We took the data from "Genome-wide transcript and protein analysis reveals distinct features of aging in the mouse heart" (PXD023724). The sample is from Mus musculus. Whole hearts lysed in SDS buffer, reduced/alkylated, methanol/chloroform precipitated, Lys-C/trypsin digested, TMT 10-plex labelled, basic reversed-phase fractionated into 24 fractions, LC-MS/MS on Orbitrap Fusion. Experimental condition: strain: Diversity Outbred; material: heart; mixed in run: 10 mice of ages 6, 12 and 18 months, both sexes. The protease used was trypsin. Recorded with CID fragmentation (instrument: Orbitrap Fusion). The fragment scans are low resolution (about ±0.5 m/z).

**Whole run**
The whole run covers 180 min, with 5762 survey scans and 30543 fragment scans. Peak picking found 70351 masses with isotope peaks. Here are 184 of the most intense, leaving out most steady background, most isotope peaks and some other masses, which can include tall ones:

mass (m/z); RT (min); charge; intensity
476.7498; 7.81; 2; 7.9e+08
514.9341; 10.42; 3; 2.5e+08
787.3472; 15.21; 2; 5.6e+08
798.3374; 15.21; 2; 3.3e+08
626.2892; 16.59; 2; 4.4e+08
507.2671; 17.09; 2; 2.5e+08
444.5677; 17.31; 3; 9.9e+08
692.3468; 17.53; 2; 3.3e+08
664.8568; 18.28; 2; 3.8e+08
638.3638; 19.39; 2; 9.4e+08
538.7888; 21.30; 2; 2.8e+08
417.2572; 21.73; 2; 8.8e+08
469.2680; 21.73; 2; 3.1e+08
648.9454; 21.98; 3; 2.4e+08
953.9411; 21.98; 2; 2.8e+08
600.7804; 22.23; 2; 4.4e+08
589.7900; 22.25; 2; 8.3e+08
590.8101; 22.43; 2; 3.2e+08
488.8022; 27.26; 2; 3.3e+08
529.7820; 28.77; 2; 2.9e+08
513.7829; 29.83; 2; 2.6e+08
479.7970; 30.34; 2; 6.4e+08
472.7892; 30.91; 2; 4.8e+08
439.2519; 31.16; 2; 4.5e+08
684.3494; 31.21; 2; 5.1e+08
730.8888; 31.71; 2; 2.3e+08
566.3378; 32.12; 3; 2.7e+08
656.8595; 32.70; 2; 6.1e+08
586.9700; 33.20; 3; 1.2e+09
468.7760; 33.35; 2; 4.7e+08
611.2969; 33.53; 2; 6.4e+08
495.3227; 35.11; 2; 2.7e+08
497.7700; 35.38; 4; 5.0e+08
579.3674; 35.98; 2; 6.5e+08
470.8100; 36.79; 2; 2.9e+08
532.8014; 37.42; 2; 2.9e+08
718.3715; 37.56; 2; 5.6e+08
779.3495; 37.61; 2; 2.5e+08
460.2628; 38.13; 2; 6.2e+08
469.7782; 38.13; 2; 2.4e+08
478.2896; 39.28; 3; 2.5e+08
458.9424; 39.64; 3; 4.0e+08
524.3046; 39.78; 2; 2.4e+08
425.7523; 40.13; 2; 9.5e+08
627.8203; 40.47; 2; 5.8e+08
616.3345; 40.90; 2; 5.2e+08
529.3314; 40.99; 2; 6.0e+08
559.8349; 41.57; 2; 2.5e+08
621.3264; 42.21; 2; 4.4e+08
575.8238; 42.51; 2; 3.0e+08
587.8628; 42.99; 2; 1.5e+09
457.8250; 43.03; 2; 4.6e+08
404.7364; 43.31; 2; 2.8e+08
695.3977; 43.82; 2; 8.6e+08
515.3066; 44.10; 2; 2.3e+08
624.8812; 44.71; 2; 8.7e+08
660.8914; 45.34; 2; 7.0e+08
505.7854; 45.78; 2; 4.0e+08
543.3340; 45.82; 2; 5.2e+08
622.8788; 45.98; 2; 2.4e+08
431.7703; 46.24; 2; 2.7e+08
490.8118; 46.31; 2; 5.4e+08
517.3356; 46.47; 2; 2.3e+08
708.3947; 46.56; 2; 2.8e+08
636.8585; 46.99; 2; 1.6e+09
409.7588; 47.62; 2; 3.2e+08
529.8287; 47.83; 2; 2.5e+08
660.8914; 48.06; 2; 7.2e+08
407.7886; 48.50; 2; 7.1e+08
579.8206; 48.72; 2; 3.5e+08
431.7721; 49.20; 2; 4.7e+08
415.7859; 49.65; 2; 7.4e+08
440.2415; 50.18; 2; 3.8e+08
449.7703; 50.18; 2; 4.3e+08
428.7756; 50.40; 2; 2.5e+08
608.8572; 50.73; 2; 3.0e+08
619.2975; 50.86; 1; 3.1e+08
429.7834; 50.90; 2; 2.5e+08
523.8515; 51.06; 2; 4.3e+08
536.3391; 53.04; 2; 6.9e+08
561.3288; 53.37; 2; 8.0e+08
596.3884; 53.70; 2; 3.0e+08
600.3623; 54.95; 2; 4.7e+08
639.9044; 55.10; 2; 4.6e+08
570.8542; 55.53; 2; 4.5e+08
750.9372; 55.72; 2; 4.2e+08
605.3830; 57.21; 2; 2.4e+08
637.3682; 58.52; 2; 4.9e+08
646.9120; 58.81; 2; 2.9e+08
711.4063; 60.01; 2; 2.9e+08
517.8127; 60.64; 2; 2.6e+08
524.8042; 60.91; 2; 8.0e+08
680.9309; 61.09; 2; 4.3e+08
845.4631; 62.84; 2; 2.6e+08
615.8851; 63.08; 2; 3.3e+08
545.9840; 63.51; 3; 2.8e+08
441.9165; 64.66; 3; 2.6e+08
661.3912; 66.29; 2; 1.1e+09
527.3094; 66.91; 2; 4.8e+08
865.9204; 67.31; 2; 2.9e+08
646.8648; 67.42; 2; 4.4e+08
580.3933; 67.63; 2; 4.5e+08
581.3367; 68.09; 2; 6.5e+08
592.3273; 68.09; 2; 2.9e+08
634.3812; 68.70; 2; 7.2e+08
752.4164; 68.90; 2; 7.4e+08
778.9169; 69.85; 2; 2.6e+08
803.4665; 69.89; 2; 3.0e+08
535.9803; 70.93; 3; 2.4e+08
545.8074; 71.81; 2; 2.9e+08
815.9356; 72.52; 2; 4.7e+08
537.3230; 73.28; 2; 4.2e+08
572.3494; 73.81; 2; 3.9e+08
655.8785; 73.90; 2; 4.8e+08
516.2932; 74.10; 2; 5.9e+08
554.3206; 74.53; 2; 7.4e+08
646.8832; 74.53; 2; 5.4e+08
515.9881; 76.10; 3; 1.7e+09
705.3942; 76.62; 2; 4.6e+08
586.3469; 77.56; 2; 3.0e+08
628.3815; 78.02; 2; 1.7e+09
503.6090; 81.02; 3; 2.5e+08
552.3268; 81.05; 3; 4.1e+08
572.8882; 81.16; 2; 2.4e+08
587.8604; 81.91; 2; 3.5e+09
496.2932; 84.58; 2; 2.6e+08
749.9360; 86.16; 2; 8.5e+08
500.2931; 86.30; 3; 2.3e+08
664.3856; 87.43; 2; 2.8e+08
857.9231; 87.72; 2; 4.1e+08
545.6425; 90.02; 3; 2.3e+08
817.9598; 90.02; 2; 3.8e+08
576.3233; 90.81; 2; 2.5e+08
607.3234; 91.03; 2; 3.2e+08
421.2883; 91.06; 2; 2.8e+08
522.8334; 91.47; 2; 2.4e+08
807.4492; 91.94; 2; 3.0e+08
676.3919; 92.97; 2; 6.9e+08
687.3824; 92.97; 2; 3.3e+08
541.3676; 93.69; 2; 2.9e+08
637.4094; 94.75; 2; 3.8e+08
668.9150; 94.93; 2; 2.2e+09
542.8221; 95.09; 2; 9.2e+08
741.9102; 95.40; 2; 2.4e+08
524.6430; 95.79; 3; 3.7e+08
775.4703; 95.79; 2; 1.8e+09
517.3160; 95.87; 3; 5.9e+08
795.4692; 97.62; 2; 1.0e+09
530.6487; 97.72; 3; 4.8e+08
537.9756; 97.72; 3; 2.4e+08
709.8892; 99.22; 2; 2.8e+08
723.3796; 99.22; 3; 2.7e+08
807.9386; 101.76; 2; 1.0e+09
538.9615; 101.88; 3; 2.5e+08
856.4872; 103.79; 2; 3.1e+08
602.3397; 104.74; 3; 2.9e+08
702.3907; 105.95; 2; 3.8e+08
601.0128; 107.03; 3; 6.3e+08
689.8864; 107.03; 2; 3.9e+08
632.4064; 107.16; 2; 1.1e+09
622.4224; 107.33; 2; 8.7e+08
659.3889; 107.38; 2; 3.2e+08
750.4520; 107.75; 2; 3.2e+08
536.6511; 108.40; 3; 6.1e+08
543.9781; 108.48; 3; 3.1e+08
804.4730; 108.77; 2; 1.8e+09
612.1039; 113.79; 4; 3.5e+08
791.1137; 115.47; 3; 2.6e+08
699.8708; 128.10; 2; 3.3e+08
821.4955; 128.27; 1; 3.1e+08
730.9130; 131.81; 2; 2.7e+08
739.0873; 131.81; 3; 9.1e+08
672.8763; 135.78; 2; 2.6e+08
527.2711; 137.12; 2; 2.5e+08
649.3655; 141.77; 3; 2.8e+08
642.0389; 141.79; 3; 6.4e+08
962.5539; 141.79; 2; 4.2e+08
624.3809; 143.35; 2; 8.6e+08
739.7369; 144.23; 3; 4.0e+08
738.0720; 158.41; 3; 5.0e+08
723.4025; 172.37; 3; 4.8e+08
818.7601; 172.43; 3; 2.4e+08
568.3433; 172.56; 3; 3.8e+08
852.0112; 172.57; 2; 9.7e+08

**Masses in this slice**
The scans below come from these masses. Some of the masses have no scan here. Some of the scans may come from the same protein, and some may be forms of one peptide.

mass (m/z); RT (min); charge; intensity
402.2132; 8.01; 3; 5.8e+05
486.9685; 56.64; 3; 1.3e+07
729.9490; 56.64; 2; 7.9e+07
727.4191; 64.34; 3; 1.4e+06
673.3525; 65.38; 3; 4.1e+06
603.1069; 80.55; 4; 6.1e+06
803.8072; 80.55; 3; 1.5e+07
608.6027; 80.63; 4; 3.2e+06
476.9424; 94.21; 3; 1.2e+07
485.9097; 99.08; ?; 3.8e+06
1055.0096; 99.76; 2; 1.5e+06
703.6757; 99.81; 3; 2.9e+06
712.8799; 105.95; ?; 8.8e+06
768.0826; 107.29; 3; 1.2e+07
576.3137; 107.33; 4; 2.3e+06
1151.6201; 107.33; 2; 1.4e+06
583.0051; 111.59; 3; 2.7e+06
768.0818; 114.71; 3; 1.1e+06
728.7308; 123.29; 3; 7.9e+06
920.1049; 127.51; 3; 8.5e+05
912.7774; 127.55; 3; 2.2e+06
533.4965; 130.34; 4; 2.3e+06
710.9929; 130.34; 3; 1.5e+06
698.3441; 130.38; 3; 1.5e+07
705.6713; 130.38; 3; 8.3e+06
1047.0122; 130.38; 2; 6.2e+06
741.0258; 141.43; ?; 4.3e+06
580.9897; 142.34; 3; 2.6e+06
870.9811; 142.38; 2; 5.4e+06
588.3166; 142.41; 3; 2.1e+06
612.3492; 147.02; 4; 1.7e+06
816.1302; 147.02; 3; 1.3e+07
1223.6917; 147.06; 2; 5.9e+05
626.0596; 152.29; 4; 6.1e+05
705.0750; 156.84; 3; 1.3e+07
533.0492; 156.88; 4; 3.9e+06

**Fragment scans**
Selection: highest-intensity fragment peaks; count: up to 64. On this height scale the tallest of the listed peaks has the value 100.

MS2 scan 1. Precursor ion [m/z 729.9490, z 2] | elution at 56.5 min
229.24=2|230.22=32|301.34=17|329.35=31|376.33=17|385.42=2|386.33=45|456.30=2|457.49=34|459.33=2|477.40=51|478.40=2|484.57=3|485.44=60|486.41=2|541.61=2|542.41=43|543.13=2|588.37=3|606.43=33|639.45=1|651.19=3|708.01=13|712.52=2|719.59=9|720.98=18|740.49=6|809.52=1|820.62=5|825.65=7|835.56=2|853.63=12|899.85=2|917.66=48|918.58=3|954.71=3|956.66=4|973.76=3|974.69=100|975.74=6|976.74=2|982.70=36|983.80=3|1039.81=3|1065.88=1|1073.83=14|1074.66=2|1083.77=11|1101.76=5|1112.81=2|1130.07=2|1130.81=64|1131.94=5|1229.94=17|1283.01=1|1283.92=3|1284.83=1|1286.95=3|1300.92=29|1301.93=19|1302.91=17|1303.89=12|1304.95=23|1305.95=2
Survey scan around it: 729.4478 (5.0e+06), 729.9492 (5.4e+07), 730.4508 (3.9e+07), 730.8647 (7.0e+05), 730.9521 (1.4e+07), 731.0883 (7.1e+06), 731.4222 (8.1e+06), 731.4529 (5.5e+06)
Peptide call: (tmt)-VGVGPTIETK(tmt), secure, 99%
Marked peaks:
m/z 301.34: a(1)+
m/z 329.35: b(1)+
m/z 376.33: y(1)+
m/z 386.33: b(2)+
m/z 457.49: a(3)+
m/z 477.40: y(2)+
m/z 478.40: y(2)+ isotope
m/z 485.44: b(3)+
m/z 486.41: b(3)+ isotope
m/z 542.41: b(4)+
m/z 588.37: y(3)-H2O+
m/z 606.43: y(3)+
m/z 712.52: a(6)+
m/z 719.59: y(4)+
m/z 720.98: p-H2O++
m/z 740.49: b(6)+
m/z 820.62: y(5)+
m/z 825.65: a(7)+
m/z 835.56: b(7)-H2O+
m/z 853.63: b(7)+
m/z 917.66: y(6)+
m/z 918.58: y(6)+ isotope
m/z 954.71: a(8)+
m/z 956.66: y(7)-H2O+
m/z 974.69: y(7)+
m/z 975.74: y(7)+ isotope
m/z 982.70: b(8)+
m/z 983.80: b(8)+ isotope
m/z 1073.83: y(8)+
m/z 1074.66: y(8)+ isotope
m/z 1083.77: b(9)+
m/z 1130.81: y(9)+
m/z 1131.94: y(9)+ isotope

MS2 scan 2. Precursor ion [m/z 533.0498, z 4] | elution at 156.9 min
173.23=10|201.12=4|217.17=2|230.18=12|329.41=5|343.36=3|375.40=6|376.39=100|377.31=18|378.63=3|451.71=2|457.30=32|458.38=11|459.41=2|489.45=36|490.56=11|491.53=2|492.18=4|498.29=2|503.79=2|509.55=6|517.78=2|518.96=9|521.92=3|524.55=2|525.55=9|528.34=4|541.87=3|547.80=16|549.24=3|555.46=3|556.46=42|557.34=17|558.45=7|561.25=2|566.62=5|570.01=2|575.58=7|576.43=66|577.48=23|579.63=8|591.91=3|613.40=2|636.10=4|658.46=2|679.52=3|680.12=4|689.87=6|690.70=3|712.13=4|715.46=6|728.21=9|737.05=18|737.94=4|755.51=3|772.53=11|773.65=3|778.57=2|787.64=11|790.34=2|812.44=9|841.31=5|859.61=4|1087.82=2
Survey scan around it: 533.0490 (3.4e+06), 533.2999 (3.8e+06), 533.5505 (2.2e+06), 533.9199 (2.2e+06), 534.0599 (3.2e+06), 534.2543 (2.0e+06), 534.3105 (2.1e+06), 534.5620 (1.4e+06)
Peptide call: no confident match

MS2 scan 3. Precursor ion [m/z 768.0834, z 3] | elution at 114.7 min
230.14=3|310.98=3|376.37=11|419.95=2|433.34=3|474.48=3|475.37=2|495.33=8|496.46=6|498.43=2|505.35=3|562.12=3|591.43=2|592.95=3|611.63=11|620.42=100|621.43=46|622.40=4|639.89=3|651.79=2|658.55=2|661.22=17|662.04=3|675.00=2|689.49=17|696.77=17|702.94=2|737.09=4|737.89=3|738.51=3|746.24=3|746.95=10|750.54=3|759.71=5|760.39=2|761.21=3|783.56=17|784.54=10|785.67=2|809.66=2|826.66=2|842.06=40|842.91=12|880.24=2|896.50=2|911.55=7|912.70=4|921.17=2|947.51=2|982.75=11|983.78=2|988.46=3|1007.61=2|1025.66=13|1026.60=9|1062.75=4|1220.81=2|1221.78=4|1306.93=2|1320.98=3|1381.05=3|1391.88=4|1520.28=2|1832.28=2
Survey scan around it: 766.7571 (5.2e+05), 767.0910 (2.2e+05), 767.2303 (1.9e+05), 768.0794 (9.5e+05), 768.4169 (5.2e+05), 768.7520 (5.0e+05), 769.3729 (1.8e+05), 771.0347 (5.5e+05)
Peptide call: (tmt)-STYLN(deam)SEPVVAQYPFK(tmt), probable, 90%
Marked peaks:
m/z 310.98: y(3)++
m/z 376.37: y(1)+
m/z 505.35: y(2)-H2O+
m/z 562.12: b(8)++
m/z 611.63: b(9)++
m/z 620.42: y(3)+
m/z 621.43: y(3)+ isotope
m/z 661.22: b(10)++
m/z 696.77: b(11)++
m/z 738.51: y(11)-H2O++
m/z 783.56: y(4)+
m/z 784.54: y(4)+ isotope
m/z 809.66: b(5)+
m/z 842.06: b(13)++
m/z 896.50: b(6)+
m/z 911.55: y(5)+
m/z 912.70: y(5)+ isotope
m/z 982.75: y(6)+
m/z 983.78: y(6)+ isotope
m/z 1007.61: b(7)-H2O+
m/z 1025.66: b(7)+
m/z 1026.60: b(7)+ isotope
m/z 1221.78: b(9)+
m/z 1320.98: b(10)+
m/z 1391.88: b(11)+

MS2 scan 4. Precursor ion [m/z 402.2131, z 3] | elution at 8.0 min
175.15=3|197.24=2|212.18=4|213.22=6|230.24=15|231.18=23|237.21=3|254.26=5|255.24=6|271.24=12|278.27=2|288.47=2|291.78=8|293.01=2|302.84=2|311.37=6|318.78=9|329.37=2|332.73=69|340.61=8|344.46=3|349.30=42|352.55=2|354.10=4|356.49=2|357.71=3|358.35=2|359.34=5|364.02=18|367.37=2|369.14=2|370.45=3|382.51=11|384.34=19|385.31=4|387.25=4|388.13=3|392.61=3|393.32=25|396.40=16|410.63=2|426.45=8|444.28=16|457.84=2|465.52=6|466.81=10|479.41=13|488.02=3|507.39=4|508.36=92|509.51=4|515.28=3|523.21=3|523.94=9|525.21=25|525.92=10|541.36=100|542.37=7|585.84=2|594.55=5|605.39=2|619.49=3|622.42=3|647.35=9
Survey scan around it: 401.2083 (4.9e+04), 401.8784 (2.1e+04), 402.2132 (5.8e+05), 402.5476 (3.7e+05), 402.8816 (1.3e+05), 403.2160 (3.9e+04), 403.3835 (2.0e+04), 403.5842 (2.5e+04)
Peptide call: (tmt)-YDRPGRPD, secure, 99%
Marked peaks:
m/z 231.18: y(2)+
m/z 271.24: y(5)++
m/z 332.73: b(3)++
m/z 349.30: y(6)++
m/z 387.25: y(3)+
m/z 393.32: b(1)+
m/z 396.40: p-H2O+++
m/z 444.28: y(4)+
m/z 508.36: b(2)+
m/z 509.51: b(2)+ isotope
m/z 541.36: y(5)+
m/z 542.37: y(5)+ isotope
m/z 647.35: b(3)-NH3+

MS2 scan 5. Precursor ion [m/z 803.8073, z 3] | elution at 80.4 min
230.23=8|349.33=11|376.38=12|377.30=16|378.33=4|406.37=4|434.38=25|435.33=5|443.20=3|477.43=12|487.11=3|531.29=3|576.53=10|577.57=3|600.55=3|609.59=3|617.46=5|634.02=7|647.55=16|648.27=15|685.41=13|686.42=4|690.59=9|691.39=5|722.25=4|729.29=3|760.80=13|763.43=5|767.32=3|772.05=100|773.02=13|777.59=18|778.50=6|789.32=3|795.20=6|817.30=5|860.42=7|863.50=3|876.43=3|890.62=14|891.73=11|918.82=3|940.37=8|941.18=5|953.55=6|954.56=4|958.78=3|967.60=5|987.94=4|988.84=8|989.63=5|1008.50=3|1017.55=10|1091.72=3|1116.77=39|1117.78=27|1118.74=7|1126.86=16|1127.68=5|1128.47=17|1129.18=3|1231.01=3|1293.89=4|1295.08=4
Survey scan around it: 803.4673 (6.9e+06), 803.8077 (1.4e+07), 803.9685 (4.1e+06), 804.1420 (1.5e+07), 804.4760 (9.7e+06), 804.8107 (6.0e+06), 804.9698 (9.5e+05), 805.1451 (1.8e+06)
Peptide call: (tmt)-FGPPGPPGK(tmt)PEISNVTK(tmt), secure, 99%
Marked peaks:
m/z 349.33: a(1)+
m/z 376.38: y(1)+
m/z 377.30: b(1)+
m/z 378.33: b(1)+ isotope
m/z 406.37: a(2)+
m/z 434.38: b(2)+
m/z 435.33: b(2)+ isotope
m/z 477.43: y(2)+
m/z 531.29: b(3)+
m/z 576.53: y(3)+
m/z 577.57: y(3)+ isotope
m/z 647.55: b(9)++
m/z 685.41: b(5)+
m/z 686.42: b(5)+ isotope
m/z 690.59: y(4)+
m/z 691.39: y(4)+ isotope
m/z 760.80: b(11)++
m/z 777.59: y(5)+
m/z 778.50: y(5)+ isotope
m/z 817.30: b(12)++
m/z 890.62: y(6)+
m/z 940.37: y(14)++
m/z 988.84: y(15)++
m/z 1017.55: b(16)++ or y(16)++
m/z 1116.77: y(8)+
m/z 1117.78: y(8)+ isotope
m/z 1293.89: b(9)+
m/z 1295.08: b(9)+ isotope

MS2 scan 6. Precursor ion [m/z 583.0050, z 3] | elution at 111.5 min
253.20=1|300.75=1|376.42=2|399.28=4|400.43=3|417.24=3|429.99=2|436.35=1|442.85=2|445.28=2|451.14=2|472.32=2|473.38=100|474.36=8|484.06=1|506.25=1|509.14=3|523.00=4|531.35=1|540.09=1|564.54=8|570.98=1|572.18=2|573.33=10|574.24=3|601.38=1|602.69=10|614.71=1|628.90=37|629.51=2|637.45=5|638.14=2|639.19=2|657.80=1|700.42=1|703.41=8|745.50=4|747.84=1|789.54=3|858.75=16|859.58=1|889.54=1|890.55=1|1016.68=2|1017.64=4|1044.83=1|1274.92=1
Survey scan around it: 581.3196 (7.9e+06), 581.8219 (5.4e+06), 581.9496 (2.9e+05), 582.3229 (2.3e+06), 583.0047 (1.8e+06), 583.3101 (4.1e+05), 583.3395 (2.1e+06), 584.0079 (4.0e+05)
Peptide call: (tmt)-N(deam)SVTLIWTEPK(tmt), probable, 95%
Marked peaks:
m/z 376.42: y(1)+
m/z 445.28: y(5)++
m/z 473.38: y(2)+
m/z 474.36: y(2)+ isotope
m/z 523.00: b(7)++
m/z 564.54: b(8)-H2O++
m/z 573.33: b(8)++
m/z 602.69: y(3)+
m/z 628.90: b(9)-H2O++
m/z 703.41: y(4)+
m/z 745.50: b(5)+
m/z 858.75: b(6)+
m/z 859.58: b(6)+ isotope

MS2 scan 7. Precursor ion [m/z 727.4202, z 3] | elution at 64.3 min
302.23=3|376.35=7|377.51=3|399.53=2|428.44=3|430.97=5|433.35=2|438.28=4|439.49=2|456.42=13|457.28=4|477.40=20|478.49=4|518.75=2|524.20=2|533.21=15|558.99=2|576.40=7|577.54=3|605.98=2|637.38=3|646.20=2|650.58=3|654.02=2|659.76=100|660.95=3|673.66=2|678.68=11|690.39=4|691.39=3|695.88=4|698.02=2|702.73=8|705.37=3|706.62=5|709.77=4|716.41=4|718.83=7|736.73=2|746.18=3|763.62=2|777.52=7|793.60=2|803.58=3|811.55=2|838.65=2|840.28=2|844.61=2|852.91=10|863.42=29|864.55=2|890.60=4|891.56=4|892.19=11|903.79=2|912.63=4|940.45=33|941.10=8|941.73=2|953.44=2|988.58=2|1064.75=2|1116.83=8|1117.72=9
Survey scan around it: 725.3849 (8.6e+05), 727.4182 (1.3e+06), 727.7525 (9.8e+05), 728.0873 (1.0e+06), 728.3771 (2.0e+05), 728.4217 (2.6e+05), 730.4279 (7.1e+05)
Compared with scan 5, this peptide measures about 229.16 Da lighter. Recurring here: scan 5's y(1)+, y(2)+, y(3)+, y(4)+, y(5)+, y(6)+, y(8)+ and y(14)++. Shifted by that mass, divided by the ion's charge: that scan's b(3)+ to 302.23, b(5)+ to 456.42, b(9)+ to 1064.75, b(9)++ to 533.21.
Peptide call: FGPPGPPGK(tmt)PEISNVTK(tmt), secure, 99%
Marked peaks:
m/z 302.23: b(3)+
m/z 376.35: y(1)+
m/z 438.28: b(5)-H2O+
m/z 456.42: b(5)+
m/z 457.28: b(5)+ isotope
m/z 477.40: y(2)+
m/z 478.49: y(2)+ isotope
m/z 533.21: b(9)++
m/z 576.40: y(3)+
m/z 577.54: y(3)+ isotope
m/z 650.58: b(7)+
m/z 659.76: y(15)+++
m/z 678.68: y(16)+++
m/z 690.39: y(4)+
m/z 746.18: b(13)++
m/z 777.52: y(5)+
m/z 852.91: b(15)++
m/z 863.42: y(12)++
m/z 890.60: y(6)+
m/z 891.56: y(13)++
m/z 940.45: y(14)++
m/z 1064.75: b(9)+
m/z 1116.83: y(8)+

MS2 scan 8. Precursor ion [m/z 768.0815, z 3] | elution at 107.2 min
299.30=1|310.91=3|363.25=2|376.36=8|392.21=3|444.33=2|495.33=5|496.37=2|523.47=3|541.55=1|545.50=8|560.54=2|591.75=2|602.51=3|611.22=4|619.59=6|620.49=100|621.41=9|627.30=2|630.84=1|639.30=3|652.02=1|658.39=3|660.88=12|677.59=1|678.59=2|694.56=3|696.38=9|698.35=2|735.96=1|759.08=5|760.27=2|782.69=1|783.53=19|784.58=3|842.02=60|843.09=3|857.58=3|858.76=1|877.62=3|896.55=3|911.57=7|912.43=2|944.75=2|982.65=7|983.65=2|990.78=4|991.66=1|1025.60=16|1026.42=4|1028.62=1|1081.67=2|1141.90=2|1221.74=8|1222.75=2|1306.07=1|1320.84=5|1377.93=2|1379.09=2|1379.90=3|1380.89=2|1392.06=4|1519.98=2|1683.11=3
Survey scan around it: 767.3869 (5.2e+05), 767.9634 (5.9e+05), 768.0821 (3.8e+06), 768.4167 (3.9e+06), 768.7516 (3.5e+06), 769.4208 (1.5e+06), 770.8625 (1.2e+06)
The same precursor as scan 3, but 8 min earlier. The peaks in common include that scan's b(11)++, b(13)++, y(1)+, y(3)+, y(3)++, y(4)+, y(5)+ and y(6)+.
Peptide call: (tmt)-STYLN(deam)SEPVVAQYPFK(tmt), probable, 95%
Marked peaks:
m/z 310.91: y(3)++
m/z 376.36: y(1)+
m/z 523.47: y(2)+
m/z 620.49: y(3)+
m/z 621.41: y(3)+ isotope
m/z 660.88: b(10)++
m/z 694.56: b(4)+
m/z 696.38: b(11)++
m/z 783.53: y(4)+
m/z 784.58: y(4)+ isotope
m/z 842.02: b(13)++
m/z 896.55: b(6)+
m/z 911.57: y(5)+
m/z 912.43: y(5)+ isotope
m/z 982.65: y(6)+
m/z 983.65: y(6)+ isotope
m/z 1025.60: b(7)+
m/z 1026.42: b(7)+ isotope
m/z 1081.67: y(7)+
m/z 1221.74: b(9)+
m/z 1222.75: b(9)+ isotope
m/z 1320.84: b(10)+
m/z 1683.11: b(13)+

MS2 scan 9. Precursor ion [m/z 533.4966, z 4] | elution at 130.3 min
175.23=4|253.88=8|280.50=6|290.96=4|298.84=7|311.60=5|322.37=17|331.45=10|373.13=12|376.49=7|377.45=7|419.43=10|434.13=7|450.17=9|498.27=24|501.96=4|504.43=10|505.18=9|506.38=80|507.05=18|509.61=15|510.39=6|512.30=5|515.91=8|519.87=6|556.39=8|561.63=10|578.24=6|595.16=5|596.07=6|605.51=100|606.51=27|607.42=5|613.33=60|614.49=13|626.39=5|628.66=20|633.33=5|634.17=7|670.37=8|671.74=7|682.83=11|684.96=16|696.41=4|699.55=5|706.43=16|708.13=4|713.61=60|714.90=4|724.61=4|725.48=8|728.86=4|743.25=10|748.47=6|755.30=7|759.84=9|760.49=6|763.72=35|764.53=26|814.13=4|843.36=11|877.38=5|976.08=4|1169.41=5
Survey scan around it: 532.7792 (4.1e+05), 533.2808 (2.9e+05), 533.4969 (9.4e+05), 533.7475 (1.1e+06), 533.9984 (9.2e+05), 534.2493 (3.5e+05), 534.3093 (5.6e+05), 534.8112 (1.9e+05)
Peptide call: (tmt)-FEVTGLMENTEYQFR with a calcium ion in place of two protons (+37.947 Da) (unlocalised), probable, 90%
Marked peaks:
m/z 175.23: y(1)+
m/z 322.37: y(2)+
m/z 450.17: y(3)+
m/z 498.27: y(7)++
m/z 504.43: b(7)++
m/z 506.38: b(2)+
m/z 605.51: b(3)+
m/z 606.51: b(3)+ isotope
m/z 613.33: y(4)+
m/z 614.49: y(4)+ isotope
m/z 628.66: y(9)++
m/z 684.96: y(10)++
m/z 706.43: b(4)+
m/z 713.61: y(11)++
m/z 759.84: b(11)++
m/z 763.72: y(12)++ or b(5)+

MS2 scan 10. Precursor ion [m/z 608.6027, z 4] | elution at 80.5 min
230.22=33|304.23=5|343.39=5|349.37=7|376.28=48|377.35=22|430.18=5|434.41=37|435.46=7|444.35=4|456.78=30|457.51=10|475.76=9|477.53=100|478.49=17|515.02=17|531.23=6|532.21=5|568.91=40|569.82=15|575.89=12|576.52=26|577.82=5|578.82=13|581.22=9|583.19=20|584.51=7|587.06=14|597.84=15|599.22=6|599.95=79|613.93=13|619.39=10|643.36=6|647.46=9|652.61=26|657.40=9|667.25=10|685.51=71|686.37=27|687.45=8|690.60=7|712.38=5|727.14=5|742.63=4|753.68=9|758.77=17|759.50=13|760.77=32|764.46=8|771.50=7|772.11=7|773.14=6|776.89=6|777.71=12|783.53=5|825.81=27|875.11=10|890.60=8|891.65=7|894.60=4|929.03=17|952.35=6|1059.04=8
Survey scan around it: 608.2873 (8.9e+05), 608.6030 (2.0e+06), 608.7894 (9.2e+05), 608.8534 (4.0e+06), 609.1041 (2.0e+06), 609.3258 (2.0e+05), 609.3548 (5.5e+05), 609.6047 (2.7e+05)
Relative to scan 5, the neutral mass is about 21.98 Da heavier. Recurring here: scan 5's b(2)+, b(5)+, b(9)++, y(1)+, y(2)+, y(3)+, y(4)+ and y(6)+. Shifted by that mass, divided by the ion's charge: scan 5's b(11)++ to 771.50.
Peptide call: (tmt)-FGPPGPPGK(tmt)PEISNVTK(tmt) with a sodium ion in place of a proton (+21.982 Da); the site is not settled, probable, 90%
Marked peaks:
m/z 349.37: a(1)+
m/z 376.28: y(1)+
m/z 434.41: b(2)+
m/z 435.46: b(2)+ isotope
m/z 477.53: y(2)+
m/z 478.49: y(2)+ isotope
m/z 576.52: y(3)+
m/z 583.19: y(12)+++
m/z 647.46: b(9)++
m/z 685.51: b(5)+
m/z 686.37: b(5)+ isotope
m/z 690.60: y(4)+
m/z 759.50: y(5)-H2O+
m/z 764.46: b(6)-H2O+
m/z 771.50: b(11)++
m/z 825.81: y(11)++
m/z 890.60: y(6)+

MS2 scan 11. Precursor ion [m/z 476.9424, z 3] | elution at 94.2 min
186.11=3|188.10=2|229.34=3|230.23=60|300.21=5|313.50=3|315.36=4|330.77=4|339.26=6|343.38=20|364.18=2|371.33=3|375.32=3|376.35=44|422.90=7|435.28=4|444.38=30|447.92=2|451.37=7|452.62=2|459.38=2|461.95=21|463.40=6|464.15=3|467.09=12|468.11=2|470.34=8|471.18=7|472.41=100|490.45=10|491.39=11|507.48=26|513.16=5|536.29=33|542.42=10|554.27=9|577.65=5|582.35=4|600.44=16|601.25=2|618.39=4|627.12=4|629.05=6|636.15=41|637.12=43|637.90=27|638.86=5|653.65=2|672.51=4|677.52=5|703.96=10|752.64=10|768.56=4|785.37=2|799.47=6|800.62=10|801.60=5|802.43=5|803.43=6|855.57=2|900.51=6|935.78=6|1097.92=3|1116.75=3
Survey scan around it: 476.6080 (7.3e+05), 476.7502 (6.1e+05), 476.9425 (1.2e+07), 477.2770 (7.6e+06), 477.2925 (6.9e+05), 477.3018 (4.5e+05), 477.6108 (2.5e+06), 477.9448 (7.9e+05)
Peptide call: (tmt)-IELSVEMK(tmt), carrying a sodium ion in place of a proton (+21.982 Da) at an undetermined site, favoured, 80%
Marked peaks:
m/z 315.36: a(1)+
m/z 343.38: b(1)+
m/z 376.35: y(1)+
m/z 422.90: y(5)++
m/z 444.38: a(2)+
m/z 461.95: b(6)++
m/z 472.41: b(2)+
m/z 490.45: y(2)-NH3+
m/z 507.48: y(2)+
m/z 672.51: b(4)+

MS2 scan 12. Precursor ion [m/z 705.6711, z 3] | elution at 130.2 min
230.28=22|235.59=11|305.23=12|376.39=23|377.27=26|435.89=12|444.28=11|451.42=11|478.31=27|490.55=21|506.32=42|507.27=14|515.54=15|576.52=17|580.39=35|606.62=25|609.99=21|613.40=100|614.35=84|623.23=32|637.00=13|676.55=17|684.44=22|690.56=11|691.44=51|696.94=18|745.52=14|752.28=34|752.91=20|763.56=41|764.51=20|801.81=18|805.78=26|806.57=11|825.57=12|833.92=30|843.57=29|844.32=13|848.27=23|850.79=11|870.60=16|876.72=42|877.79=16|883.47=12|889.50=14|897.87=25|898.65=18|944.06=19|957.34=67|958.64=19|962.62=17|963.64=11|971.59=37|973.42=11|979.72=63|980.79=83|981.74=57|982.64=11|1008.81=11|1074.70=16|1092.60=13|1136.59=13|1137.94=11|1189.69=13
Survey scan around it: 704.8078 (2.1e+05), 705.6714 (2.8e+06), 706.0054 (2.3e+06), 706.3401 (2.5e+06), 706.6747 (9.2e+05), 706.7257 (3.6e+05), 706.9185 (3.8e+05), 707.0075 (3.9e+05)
Compared with scan 9, this peptide measures about 15.97 Da lighter. Recurring here: scan 9's b(2)+ and y(4)+. Shifted by that mass, divided by the ion's charge: that scan's b(11)++ to 752.28, y(7)++ to 490.55.
Peptide call: (tmt)-FEVTGLMENTEYQFR with a sodium ion in place of a proton (+21.982 Da) (unlocalised), probable, 90%
Marked peaks:
m/z 305.23: y(2)-NH3+
m/z 377.27: b(1)+
m/z 478.31: a(2)+
m/z 490.55: y(7)++
m/z 506.32: b(2)+
m/z 507.27: b(2)+ isotope
m/z 613.40: y(4)+
m/z 676.55: b(10)++
m/z 745.52: b(5)-H2O+
m/z 752.28: b(11)++
m/z 763.56: b(5)+
m/z 805.78: y(13)++
m/z 876.72: b(6)+
m/z 877.79: b(6)+ isotope
m/z 897.87: b(13)++
m/z 979.72: y(7)+
m/z 1136.59: b(8)+

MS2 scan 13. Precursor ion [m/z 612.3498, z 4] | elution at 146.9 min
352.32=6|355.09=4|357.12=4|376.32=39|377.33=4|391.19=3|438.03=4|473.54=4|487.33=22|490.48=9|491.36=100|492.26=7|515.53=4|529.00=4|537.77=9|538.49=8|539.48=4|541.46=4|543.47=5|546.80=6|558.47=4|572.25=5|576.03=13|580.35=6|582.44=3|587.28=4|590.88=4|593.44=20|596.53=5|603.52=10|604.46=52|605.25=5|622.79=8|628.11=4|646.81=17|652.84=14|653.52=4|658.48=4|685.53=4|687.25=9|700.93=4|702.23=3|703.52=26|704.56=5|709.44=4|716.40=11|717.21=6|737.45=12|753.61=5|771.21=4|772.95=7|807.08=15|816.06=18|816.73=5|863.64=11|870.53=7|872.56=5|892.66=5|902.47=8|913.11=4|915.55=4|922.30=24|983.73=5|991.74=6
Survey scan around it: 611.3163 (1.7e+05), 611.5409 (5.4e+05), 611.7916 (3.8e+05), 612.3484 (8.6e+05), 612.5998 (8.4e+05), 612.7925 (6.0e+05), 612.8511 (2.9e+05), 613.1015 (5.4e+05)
Peptide call: (tmt)-LTNSAGEATETLNVIVLDK(tmt), secure, 99%
Marked peaks:
m/z 376.32: y(1)+
m/z 377.33: y(1)+ isotope
m/z 487.33: b(8)++
m/z 491.36: y(2)+
m/z 492.26: y(2)+ isotope
m/z 537.77: b(9)++
m/z 558.47: b(3)+
m/z 593.44: b(10)-H2O++
m/z 604.46: y(3)+
m/z 652.84: b(11)++
m/z 687.25: y(10)++
m/z 703.52: y(4)+
m/z 704.56: y(4)+ isotope
m/z 709.44: b(12)++
m/z 716.40: b(5)+
m/z 717.21: b(5)+ isotope
m/z 737.45: y(11)++
m/z 772.95: y(12)++
m/z 807.08: b(14)-H2O++
m/z 816.06: b(14)++
m/z 863.64: b(15)-H2O++
m/z 902.47: b(7)+
m/z 915.55: y(6)+
m/z 922.30: b(16)++

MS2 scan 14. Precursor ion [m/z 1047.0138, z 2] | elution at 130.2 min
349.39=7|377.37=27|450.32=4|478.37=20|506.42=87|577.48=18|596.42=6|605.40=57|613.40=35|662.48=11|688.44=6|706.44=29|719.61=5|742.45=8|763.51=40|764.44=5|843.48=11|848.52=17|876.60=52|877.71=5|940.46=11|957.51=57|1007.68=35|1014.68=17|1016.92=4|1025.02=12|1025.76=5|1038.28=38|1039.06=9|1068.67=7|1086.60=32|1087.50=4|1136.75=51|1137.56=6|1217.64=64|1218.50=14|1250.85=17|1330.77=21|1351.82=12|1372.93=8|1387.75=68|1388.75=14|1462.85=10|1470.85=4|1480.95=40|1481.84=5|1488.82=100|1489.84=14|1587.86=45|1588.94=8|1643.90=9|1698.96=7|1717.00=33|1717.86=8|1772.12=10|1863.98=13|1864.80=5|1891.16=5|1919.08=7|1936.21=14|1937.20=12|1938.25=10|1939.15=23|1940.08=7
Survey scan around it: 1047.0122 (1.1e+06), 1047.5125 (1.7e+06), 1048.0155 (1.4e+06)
Against scan 12, this peptide measures about 21.98 Da lighter. Recurring here: that scan's b(1)+, b(2)+, b(5)+, b(6)+, b(8)+ and y(4)+. Shifted by that mass: scan 12's y(7)+ to 957.51.
Peptide call: (tmt)-FEVTGLMENTEYQFR, secure, 99%
Marked peaks:
m/z 349.39: a(1)+
m/z 377.37: b(1)+
m/z 450.32: y(3)+
m/z 478.37: a(2)+
m/z 506.42: b(2)+
m/z 577.48: a(3)+
m/z 596.42: y(4)-NH3+
m/z 605.40: b(3)+
m/z 613.40: y(4)+
m/z 688.44: b(4)-H2O+
m/z 706.44: b(4)+
m/z 742.45: y(5)+
m/z 763.51: b(5)+
m/z 764.44: b(5)+ isotope
m/z 843.48: y(6)+
m/z 848.52: a(6)+
m/z 876.60: b(6)+
m/z 877.71: b(6)+ isotope
m/z 940.46: y(7)-NH3+
m/z 957.51: y(7)+
m/z 1007.68: b(7)+
m/z 1038.28: p-H2O++
m/z 1068.67: y(8)-H2O+
m/z 1086.60: y(8)+
m/z 1087.50: y(8)+ isotope
m/z 1136.75: b(8)+
m/z 1137.56: b(8)+ isotope
m/z 1217.64: y(9)+
m/z 1218.50: y(9)+ isotope
m/z 1250.85: b(9)+
m/z 1330.77: y(10)+
m/z 1351.82: b(10)+
m/z 1387.75: y(11)+
m/z 1388.75: y(11)+ isotope
m/z 1462.85: b(11)-H2O+
m/z 1470.85: y(12)-H2O+
m/z 1480.95: b(11)+
m/z 1481.84: b(11)+ isotope
m/z 1488.82: y(12)+
m/z 1489.84: y(12)+ isotope
m/z 1587.86: y(13)+
m/z 1588.94: y(13)+ isotope
m/z 1643.90: b(12)+
m/z 1698.96: y(14)-H2O+
m/z 1717.00: y(14)+
m/z 1717.86: y(14)+ isotope
m/z 1772.12: b(13)+
m/z 1891.16: a(14)+
m/z 1919.08: b(14)+

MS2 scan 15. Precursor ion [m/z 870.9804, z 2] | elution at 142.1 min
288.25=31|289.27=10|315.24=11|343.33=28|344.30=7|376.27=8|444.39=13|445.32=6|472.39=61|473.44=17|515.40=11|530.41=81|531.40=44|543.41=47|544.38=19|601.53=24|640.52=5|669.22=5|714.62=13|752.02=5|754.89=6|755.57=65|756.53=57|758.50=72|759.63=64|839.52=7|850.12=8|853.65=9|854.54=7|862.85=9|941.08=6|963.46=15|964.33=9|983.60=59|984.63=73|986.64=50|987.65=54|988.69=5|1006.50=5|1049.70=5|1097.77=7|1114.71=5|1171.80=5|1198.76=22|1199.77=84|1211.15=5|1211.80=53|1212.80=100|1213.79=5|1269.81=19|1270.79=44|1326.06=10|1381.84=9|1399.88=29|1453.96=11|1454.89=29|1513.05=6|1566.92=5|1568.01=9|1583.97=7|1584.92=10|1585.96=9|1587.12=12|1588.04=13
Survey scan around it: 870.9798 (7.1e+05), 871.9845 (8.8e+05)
Peptide call: (tmt)-LEAPDIDLDLELR, secure, 99%
Marked peaks:
m/z 288.25: y(2)+
m/z 315.24: a(1)+
m/z 343.33: b(1)+
m/z 444.39: a(2)+
m/z 472.39: b(2)+
m/z 473.44: b(2)+ isotope
m/z 515.40: a(3)+
m/z 530.41: y(4)+
m/z 543.41: b(3)+
m/z 544.38: b(3)+ isotope
m/z 640.52: b(4)+
m/z 755.57: b(5)+
m/z 758.50: y(6)+
m/z 983.60: b(7)+
m/z 986.64: y(8)+
m/z 1198.76: y(10)+
m/z 1211.80: b(9)+
m/z 1269.81: y(11)+
m/z 1381.84: y(12)-NH3+
m/z 1453.96: b(11)+
m/z 1566.92: b(12)+

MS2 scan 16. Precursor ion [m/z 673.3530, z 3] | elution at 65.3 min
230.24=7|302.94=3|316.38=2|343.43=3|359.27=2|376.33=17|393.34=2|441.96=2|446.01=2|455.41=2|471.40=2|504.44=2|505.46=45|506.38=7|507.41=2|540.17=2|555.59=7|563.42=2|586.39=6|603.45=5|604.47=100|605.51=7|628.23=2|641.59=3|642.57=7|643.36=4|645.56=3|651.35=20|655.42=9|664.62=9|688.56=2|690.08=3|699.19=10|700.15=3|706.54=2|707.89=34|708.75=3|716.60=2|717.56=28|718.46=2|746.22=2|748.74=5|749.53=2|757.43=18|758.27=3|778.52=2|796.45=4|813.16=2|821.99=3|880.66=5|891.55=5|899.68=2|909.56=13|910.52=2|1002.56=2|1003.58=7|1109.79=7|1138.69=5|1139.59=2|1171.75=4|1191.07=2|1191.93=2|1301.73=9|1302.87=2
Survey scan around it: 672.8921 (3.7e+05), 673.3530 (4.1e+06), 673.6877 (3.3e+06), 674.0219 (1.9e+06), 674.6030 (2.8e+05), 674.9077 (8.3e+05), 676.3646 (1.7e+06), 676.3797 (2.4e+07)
Peptide call: (tmt)-YDGGSSINN(deam)YIVEK(tmt), uncertain, 55%; alternatively (tmt)-YDGGSSIN(deam)NYIVEK(tmt), uncertain, 40%
Marked peaks, taking the likeliest candidate:
m/z 302.94: y(3)++
m/z 376.33: y(1)+
m/z 393.34: b(1)+
m/z 505.46: y(2)+
m/z 506.38: y(2)+ isotope
m/z 555.59: y(7)++
m/z 604.47: y(3)+
m/z 605.51: y(3)+ isotope
m/z 642.57: b(10)-H2O++
m/z 651.35: b(10)++
m/z 655.42: y(9)++
m/z 690.08: y(10)-H2O++
m/z 699.19: y(10)++ or b(11)-H2O++
m/z 707.89: b(11)++
m/z 717.56: y(4)+
m/z 757.43: b(12)++
m/z 796.45: b(6)+
m/z 813.16: b(13)-H2O++
m/z 821.99: b(13)++
m/z 880.66: y(5)+
m/z 891.55: b(7)-H2O+
m/z 909.56: b(7)+
m/z 910.52: b(7)+ isotope
m/z 1109.79: y(7)+
m/z 1138.69: b(9)+
m/z 1139.59: b(9)+ isotope
m/z 1301.73: b(10)+
m/z 1302.87: b(10)+ isotope

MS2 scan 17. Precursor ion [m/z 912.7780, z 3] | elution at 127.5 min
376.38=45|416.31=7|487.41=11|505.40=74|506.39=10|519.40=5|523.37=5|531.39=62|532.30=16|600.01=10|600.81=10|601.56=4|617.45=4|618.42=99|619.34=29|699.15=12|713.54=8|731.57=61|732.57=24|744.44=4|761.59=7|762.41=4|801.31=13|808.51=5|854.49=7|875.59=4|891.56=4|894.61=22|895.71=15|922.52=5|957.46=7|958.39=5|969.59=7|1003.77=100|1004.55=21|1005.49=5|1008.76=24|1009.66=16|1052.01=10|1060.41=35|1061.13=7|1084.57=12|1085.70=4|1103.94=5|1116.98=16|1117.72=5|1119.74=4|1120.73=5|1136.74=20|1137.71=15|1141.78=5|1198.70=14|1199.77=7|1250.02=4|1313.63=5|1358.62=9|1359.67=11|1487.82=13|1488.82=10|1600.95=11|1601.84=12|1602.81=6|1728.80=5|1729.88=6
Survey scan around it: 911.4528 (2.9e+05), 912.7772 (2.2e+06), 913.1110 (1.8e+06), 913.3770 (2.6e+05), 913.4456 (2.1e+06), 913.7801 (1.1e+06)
Peptide call: (tmt)-WDPPEDDGGC(cam)EIQNYILEK(tmt), secure, 99%
Marked peaks:
m/z 376.38: y(1)+
m/z 416.31: b(1)+
m/z 487.41: y(2)-H2O+
m/z 505.40: y(2)+
m/z 506.39: y(2)+ isotope
m/z 531.39: b(2)+
m/z 532.30: b(2)+ isotope
m/z 600.01: b(9)++
m/z 601.56: y(3)-NH3+
m/z 618.42: y(3)+
m/z 619.34: y(3)+ isotope
m/z 713.54: y(4)-H2O+
m/z 731.57: y(4)+
m/z 732.57: y(4)+ isotope
m/z 744.44: b(11)++
m/z 801.31: b(12)++
m/z 854.49: b(5)+
m/z 875.59: y(13)-H2O++
m/z 894.61: y(5)+
m/z 895.71: y(5)+ isotope
m/z 969.59: b(6)+
m/z 1003.77: b(15)++
m/z 1008.76: y(6)+
m/z 1009.66: y(6)+ isotope
m/z 1060.41: b(16)++
m/z 1084.57: b(7)+
m/z 1085.70: b(7)+ isotope
m/z 1116.98: b(17)++
m/z 1119.74: y(7)-NH3+
m/z 1136.74: y(7)+
m/z 1137.71: y(7)+ isotope
m/z 1141.78: b(8)+
m/z 1198.70: b(9)+
m/z 1199.77: b(9)+ isotope
m/z 1358.62: b(10)+
m/z 1487.82: b(11)+
m/z 1488.82: b(11)+ isotope
m/z 1728.80: b(13)+
m/z 1729.88: b(13)+ isotope

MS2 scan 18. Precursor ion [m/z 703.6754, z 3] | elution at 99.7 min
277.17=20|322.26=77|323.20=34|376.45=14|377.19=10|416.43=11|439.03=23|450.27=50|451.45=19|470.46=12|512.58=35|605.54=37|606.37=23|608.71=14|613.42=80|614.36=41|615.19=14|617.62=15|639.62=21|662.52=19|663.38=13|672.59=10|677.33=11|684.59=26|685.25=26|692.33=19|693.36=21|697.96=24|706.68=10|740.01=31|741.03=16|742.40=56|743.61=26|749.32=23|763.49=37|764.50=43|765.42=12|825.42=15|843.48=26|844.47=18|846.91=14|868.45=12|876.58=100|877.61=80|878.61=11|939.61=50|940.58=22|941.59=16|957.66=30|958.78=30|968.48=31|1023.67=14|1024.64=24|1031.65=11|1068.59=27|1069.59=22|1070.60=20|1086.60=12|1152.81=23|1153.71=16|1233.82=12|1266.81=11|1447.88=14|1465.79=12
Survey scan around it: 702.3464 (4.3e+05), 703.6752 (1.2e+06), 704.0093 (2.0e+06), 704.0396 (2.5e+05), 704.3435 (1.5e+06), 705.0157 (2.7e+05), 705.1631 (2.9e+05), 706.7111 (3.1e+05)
Against scan 14, this peptide measures about 15.99 Da heavier. Recurring here: scan 14's b(5)+, b(6)+, y(3)+, y(4)+, y(5)+, y(6)+, y(7)+ and y(8)+. Shifted by that mass: scan 14's b(7)+ to 1023.67, b(9)+ to 1266.81.
Peptide call: (tmt)-FEVTGLM(ox)ENTEYQFR, secure, 99%
Marked peaks:
m/z 322.26: y(2)+
m/z 377.19: b(1)+
m/z 450.27: y(3)+
m/z 451.45: y(3)+ isotope
m/z 470.46: y(7)-H2O++
m/z 512.58: b(7)++
m/z 605.54: b(3)+
m/z 613.42: y(4)+
m/z 614.36: y(4)+ isotope
m/z 617.62: y(9)++
m/z 684.59: b(10)++
m/z 693.36: y(11)-H2O++
m/z 697.96: p-H2O+++
m/z 740.01: b(11)-H2O++
m/z 742.40: y(5)+
m/z 763.49: b(5)+
m/z 825.42: y(6)-H2O+
m/z 843.48: y(6)+
m/z 844.47: y(6)+ isotope
m/z 876.58: b(6)+
m/z 957.66: y(7)+
m/z 1023.67: b(7)+
m/z 1068.59: y(8)-H2O+
m/z 1069.59: y(8)-H2O+ isotope
m/z 1086.60: y(8)+
m/z 1266.81: b(9)+

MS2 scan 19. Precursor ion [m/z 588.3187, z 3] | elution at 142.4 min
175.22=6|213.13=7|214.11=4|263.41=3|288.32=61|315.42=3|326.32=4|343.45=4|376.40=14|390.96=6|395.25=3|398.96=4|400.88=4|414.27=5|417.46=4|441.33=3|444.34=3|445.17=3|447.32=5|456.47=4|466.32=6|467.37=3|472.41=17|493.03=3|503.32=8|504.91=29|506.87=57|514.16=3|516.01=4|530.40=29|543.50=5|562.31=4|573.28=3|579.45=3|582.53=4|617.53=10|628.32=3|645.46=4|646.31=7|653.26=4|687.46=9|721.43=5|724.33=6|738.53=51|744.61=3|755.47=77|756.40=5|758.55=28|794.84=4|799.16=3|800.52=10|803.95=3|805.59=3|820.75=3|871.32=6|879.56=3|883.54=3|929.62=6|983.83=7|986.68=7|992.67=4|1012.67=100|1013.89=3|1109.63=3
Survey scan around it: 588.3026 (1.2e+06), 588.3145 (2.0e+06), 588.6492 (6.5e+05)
Relative to scan 15, this peptide measures about 21.99 Da heavier. Recurring here: that scan's b(1)+, b(2)+, b(3)+, b(5)+, y(2)+, y(4)+ and y(6)+.
Peptide call: (tmt)-LEAPDIDLDLELR plus a sodium ion in place of a proton (+21.982 Da), site not determined, probable, 90%
Marked peaks:
m/z 175.22: y(1)+
m/z 288.32: y(2)+
m/z 315.42: a(1)+
m/z 343.45: b(1)+
m/z 417.46: y(3)+
m/z 444.34: a(2)+
m/z 472.41: b(2)+
m/z 503.32: b(7)++
m/z 504.91: y(8)++
m/z 530.40: y(4)+
m/z 543.50: b(3)+
m/z 617.53: b(9)++
m/z 645.46: y(5)+
m/z 738.53: b(11)++
m/z 755.47: b(5)+
m/z 756.40: b(5)+ isotope
m/z 758.55: y(6)+

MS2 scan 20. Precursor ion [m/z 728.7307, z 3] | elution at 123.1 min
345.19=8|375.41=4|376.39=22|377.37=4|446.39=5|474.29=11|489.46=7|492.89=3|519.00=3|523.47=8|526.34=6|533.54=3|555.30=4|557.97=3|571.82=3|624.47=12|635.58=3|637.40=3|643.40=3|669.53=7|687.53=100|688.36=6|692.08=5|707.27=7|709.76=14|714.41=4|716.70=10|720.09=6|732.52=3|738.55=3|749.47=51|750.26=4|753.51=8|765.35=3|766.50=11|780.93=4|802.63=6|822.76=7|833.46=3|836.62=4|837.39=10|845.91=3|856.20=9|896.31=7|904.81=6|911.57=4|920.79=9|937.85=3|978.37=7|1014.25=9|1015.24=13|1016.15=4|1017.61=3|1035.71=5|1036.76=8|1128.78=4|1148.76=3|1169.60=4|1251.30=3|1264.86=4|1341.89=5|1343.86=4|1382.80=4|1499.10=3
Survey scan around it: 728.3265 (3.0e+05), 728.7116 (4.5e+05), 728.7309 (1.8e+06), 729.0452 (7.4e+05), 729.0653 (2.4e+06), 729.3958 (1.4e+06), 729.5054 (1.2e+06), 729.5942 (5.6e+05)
Peptide call: no reliable match

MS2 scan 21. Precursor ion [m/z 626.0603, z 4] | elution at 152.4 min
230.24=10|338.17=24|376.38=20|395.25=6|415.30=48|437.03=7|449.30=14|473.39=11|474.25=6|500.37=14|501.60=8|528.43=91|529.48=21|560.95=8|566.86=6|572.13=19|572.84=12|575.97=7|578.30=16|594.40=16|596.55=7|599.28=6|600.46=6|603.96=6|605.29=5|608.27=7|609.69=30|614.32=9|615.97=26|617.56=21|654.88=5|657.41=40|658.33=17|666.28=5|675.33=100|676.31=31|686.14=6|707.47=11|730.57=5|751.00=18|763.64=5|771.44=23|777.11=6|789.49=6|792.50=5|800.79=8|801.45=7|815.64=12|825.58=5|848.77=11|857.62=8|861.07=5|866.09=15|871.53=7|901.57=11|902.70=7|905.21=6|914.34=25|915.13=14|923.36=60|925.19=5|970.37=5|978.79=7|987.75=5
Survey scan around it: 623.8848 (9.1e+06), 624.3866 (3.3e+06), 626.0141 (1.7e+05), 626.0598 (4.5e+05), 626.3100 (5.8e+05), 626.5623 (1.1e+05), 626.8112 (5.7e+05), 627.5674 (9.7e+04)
Peptide call: no peptide assigned

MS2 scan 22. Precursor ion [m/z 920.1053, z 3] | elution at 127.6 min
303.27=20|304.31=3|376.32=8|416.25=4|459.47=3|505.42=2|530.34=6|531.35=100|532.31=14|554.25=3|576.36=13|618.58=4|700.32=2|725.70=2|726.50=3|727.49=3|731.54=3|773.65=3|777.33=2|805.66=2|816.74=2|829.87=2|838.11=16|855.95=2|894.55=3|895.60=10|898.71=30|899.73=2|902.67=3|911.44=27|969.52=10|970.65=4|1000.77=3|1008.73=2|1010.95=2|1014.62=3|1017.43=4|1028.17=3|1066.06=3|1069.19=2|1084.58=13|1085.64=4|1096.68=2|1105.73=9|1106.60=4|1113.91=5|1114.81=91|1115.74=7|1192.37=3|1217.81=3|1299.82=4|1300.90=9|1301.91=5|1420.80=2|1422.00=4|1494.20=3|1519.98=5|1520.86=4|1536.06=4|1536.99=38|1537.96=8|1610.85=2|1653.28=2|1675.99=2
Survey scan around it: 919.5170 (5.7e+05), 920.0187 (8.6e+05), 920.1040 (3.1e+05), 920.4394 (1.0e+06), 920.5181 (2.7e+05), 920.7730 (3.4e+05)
Relative to scan 17, the neutral mass is about 21.98 Da heavier. Shared peaks include scan 17's b(6)+, b(7)+, y(1)+, y(2)+, y(3)+, y(4)+, y(5)+ and y(6)+. Moved by the same mass, divided by the ion's charge: scan 17's b(15)++ to 1014.62.
Peptide call: (tmt)-WDPPEDDGGC(cam)EIQNYILEK(tmt) and a sodium ion in place of a proton (+21.982 Da), position not fixed by the fragments, probable, 90%
Marked peaks:
m/z 376.32: y(1)+
m/z 416.25: b(1)+
m/z 505.42: y(2)+
m/z 531.35: b(2)+
m/z 532.31: b(2)+ isotope
m/z 618.58: y(3)+
m/z 731.54: y(4)+
m/z 838.11: y(12)++
m/z 894.55: y(5)+
m/z 895.60: y(13)++
m/z 969.52: b(6)+
m/z 970.65: b(6)+ isotope
m/z 1008.73: y(6)+
m/z 1014.62: b(15)++
m/z 1017.43: y(15)++
m/z 1066.06: y(16)++
m/z 1084.58: b(7)+
m/z 1085.64: b(7)+ isotope
m/z 1105.73: y(17)-H2O++
m/z 1114.81: y(17)++
m/z 1192.37: b(18)++

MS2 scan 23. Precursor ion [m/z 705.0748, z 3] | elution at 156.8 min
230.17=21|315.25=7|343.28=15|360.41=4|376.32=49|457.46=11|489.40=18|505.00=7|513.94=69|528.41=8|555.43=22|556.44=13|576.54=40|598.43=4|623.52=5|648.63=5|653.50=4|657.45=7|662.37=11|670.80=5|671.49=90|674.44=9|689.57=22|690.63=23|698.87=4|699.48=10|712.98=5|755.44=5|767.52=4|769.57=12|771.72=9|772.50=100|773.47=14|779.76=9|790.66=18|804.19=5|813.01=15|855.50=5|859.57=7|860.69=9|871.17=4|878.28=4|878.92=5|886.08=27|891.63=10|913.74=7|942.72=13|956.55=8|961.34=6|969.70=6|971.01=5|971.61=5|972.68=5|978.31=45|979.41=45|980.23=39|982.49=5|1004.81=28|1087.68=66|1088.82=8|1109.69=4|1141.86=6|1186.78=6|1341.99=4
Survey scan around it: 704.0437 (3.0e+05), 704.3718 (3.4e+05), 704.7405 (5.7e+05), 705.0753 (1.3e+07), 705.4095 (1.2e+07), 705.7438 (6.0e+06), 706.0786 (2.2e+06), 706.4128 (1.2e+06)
Peptide call: (tmt)-INVTDSLDLTTLSIK(tmt) with a sodium ion in place of a proton (+21.982 Da); the site is not settled, probable, 90%
Marked peaks:
m/z 315.25: a(1)+
m/z 343.28: b(1)+
m/z 376.32: y(1)+
m/z 457.46: b(2)+
m/z 489.40: y(2)+
m/z 528.41: a(3)+
m/z 555.43: b(8)++
m/z 576.54: y(3)+
m/z 653.50: b(10)-H2O++
m/z 657.45: b(4)+
m/z 662.37: b(10)++ or y(10)-H2O++
m/z 671.49: y(10)++
m/z 689.57: y(4)+
m/z 699.48: p-H2O+++
m/z 712.98: b(11)++
m/z 755.44: b(5)-NH3+
m/z 769.57: b(12)++
m/z 772.50: b(5)+
m/z 773.47: b(5)+ isotope
m/z 779.76: y(12)++
m/z 790.66: y(5)+
m/z 804.19: b(13)-H2O++
m/z 813.01: b(13)++
m/z 859.57: b(6)+
m/z 860.69: b(14)-H2O++
m/z 886.08: y(14)++
m/z 891.63: y(6)+
m/z 972.68: b(7)+
m/z 1004.81: y(7)+
m/z 1109.69: b(8)+
m/z 1141.86: y(8)+
m/z 1341.99: y(10)+

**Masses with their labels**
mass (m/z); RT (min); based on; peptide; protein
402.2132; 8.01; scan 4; (tmt)-YDRPGRPD; Ttn
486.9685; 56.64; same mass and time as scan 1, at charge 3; (tmt)-VGVGPTIETK(tmt); Ttn
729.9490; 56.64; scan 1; (tmt)-VGVGPTIETK(tmt); Ttn
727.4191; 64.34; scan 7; FGPPGPPGK(tmt)PEISNVTK(tmt); Ttn
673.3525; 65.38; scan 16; (tmt)-YDGGSSINN(deam)YIVEK(tmt) (site uncertain); Ttn
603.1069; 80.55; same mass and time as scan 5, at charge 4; (tmt)-FGPPGPPGK(tmt)PEISNVTK(tmt); Ttn
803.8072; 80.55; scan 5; (tmt)-FGPPGPPGK(tmt)PEISNVTK(tmt); Ttn
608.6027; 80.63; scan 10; (tmt)-FGPPGPPGK(tmt)PEISNVTK(tmt) plus a sodium ion in place of a proton (+21.982 Da), site not determined; Ttn
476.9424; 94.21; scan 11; (tmt)-IELSVEMK(tmt) with a sodium ion in place of a proton (+21.982 Da); the site is not settled (uncertain); Ttn, if the peptide is right
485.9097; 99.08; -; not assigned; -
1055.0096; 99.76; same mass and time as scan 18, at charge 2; (tmt)-FEVTGLM(ox)ENTEYQFR; Ttn
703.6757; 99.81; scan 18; (tmt)-FEVTGLM(ox)ENTEYQFR; Ttn
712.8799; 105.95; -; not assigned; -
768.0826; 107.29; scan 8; (tmt)-STYLN(deam)SEPVVAQYPFK(tmt); Ttn
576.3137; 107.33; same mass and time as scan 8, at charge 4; (tmt)-STYLN(deam)SEPVVAQYPFK(tmt); Ttn
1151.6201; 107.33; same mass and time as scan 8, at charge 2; (tmt)-STYLN(deam)SEPVVAQYPFK(tmt); Ttn
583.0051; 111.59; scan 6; (tmt)-N(deam)SVTLIWTEPK(tmt); Ttn
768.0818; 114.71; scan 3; (tmt)-STYLN(deam)SEPVVAQYPFK(tmt); Ttn
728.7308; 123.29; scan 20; not assigned; -
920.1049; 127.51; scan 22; (tmt)-WDPPEDDGGC(cam)EIQNYILEK(tmt) and a sodium ion in place of a proton (+21.982 Da), position not fixed by the fragments; Ttn
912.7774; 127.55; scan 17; (tmt)-WDPPEDDGGC(cam)EIQNYILEK(tmt); Ttn
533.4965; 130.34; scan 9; (tmt)-FEVTGLMENTEYQFR, carrying a calcium ion in place of two protons (+37.947 Da) at an undetermined site; Ttn
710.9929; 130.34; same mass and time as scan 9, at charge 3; (tmt)-FEVTGLMENTEYQFR with a calcium ion in place of two protons (+37.947 Da); the site is not settled; Ttn
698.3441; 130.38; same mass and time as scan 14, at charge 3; (tmt)-FEVTGLMENTEYQFR; Ttn
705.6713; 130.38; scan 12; (tmt)-FEVTGLMENTEYQFR with a sodium ion in place of a proton (+21.982 Da); the site is not settled; Ttn
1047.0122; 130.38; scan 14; (tmt)-FEVTGLMENTEYQFR; Ttn
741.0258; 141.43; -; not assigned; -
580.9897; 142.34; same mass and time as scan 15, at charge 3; (tmt)-LEAPDIDLDLELR; Ttn
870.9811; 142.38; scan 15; (tmt)-LEAPDIDLDLELR; Ttn
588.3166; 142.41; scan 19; (tmt)-LEAPDIDLDLELR, carrying a sodium ion in place of a proton (+21.982 Da) at an undetermined site; Ttn
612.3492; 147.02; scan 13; (tmt)-LTNSAGEATETLNVIVLDK(tmt); Ttn
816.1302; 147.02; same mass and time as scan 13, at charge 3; (tmt)-LTNSAGEATETLNVIVLDK(tmt); Ttn
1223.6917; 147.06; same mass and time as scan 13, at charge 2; (tmt)-LTNSAGEATETLNVIVLDK(tmt); Ttn
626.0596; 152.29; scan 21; not assigned; -
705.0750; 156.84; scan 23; (tmt)-INVTDSLDLTTLSIK(tmt), carrying a sodium ion in place of a proton (+21.982 Da) at an undetermined site; Ttn
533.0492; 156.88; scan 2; not assigned; -

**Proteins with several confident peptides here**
- Scans 1, 3, 4, 5, 6, 7, 8, 9, 10, 12, 13, 14, 15, 16, 17, 18, 19, 22 and 23: 11 peptides of Titin (Ttn, A2ASS6). These scans cover residues 19869-19878, 20106-20124, 20182-20189, 21438-21452, 22077-22087, 22358-22374, 24011-24029, 24056-24069, 24113-24128, 24726-24738 and 25065-25079 of its 35213 residues. Scan 11 may belong here too.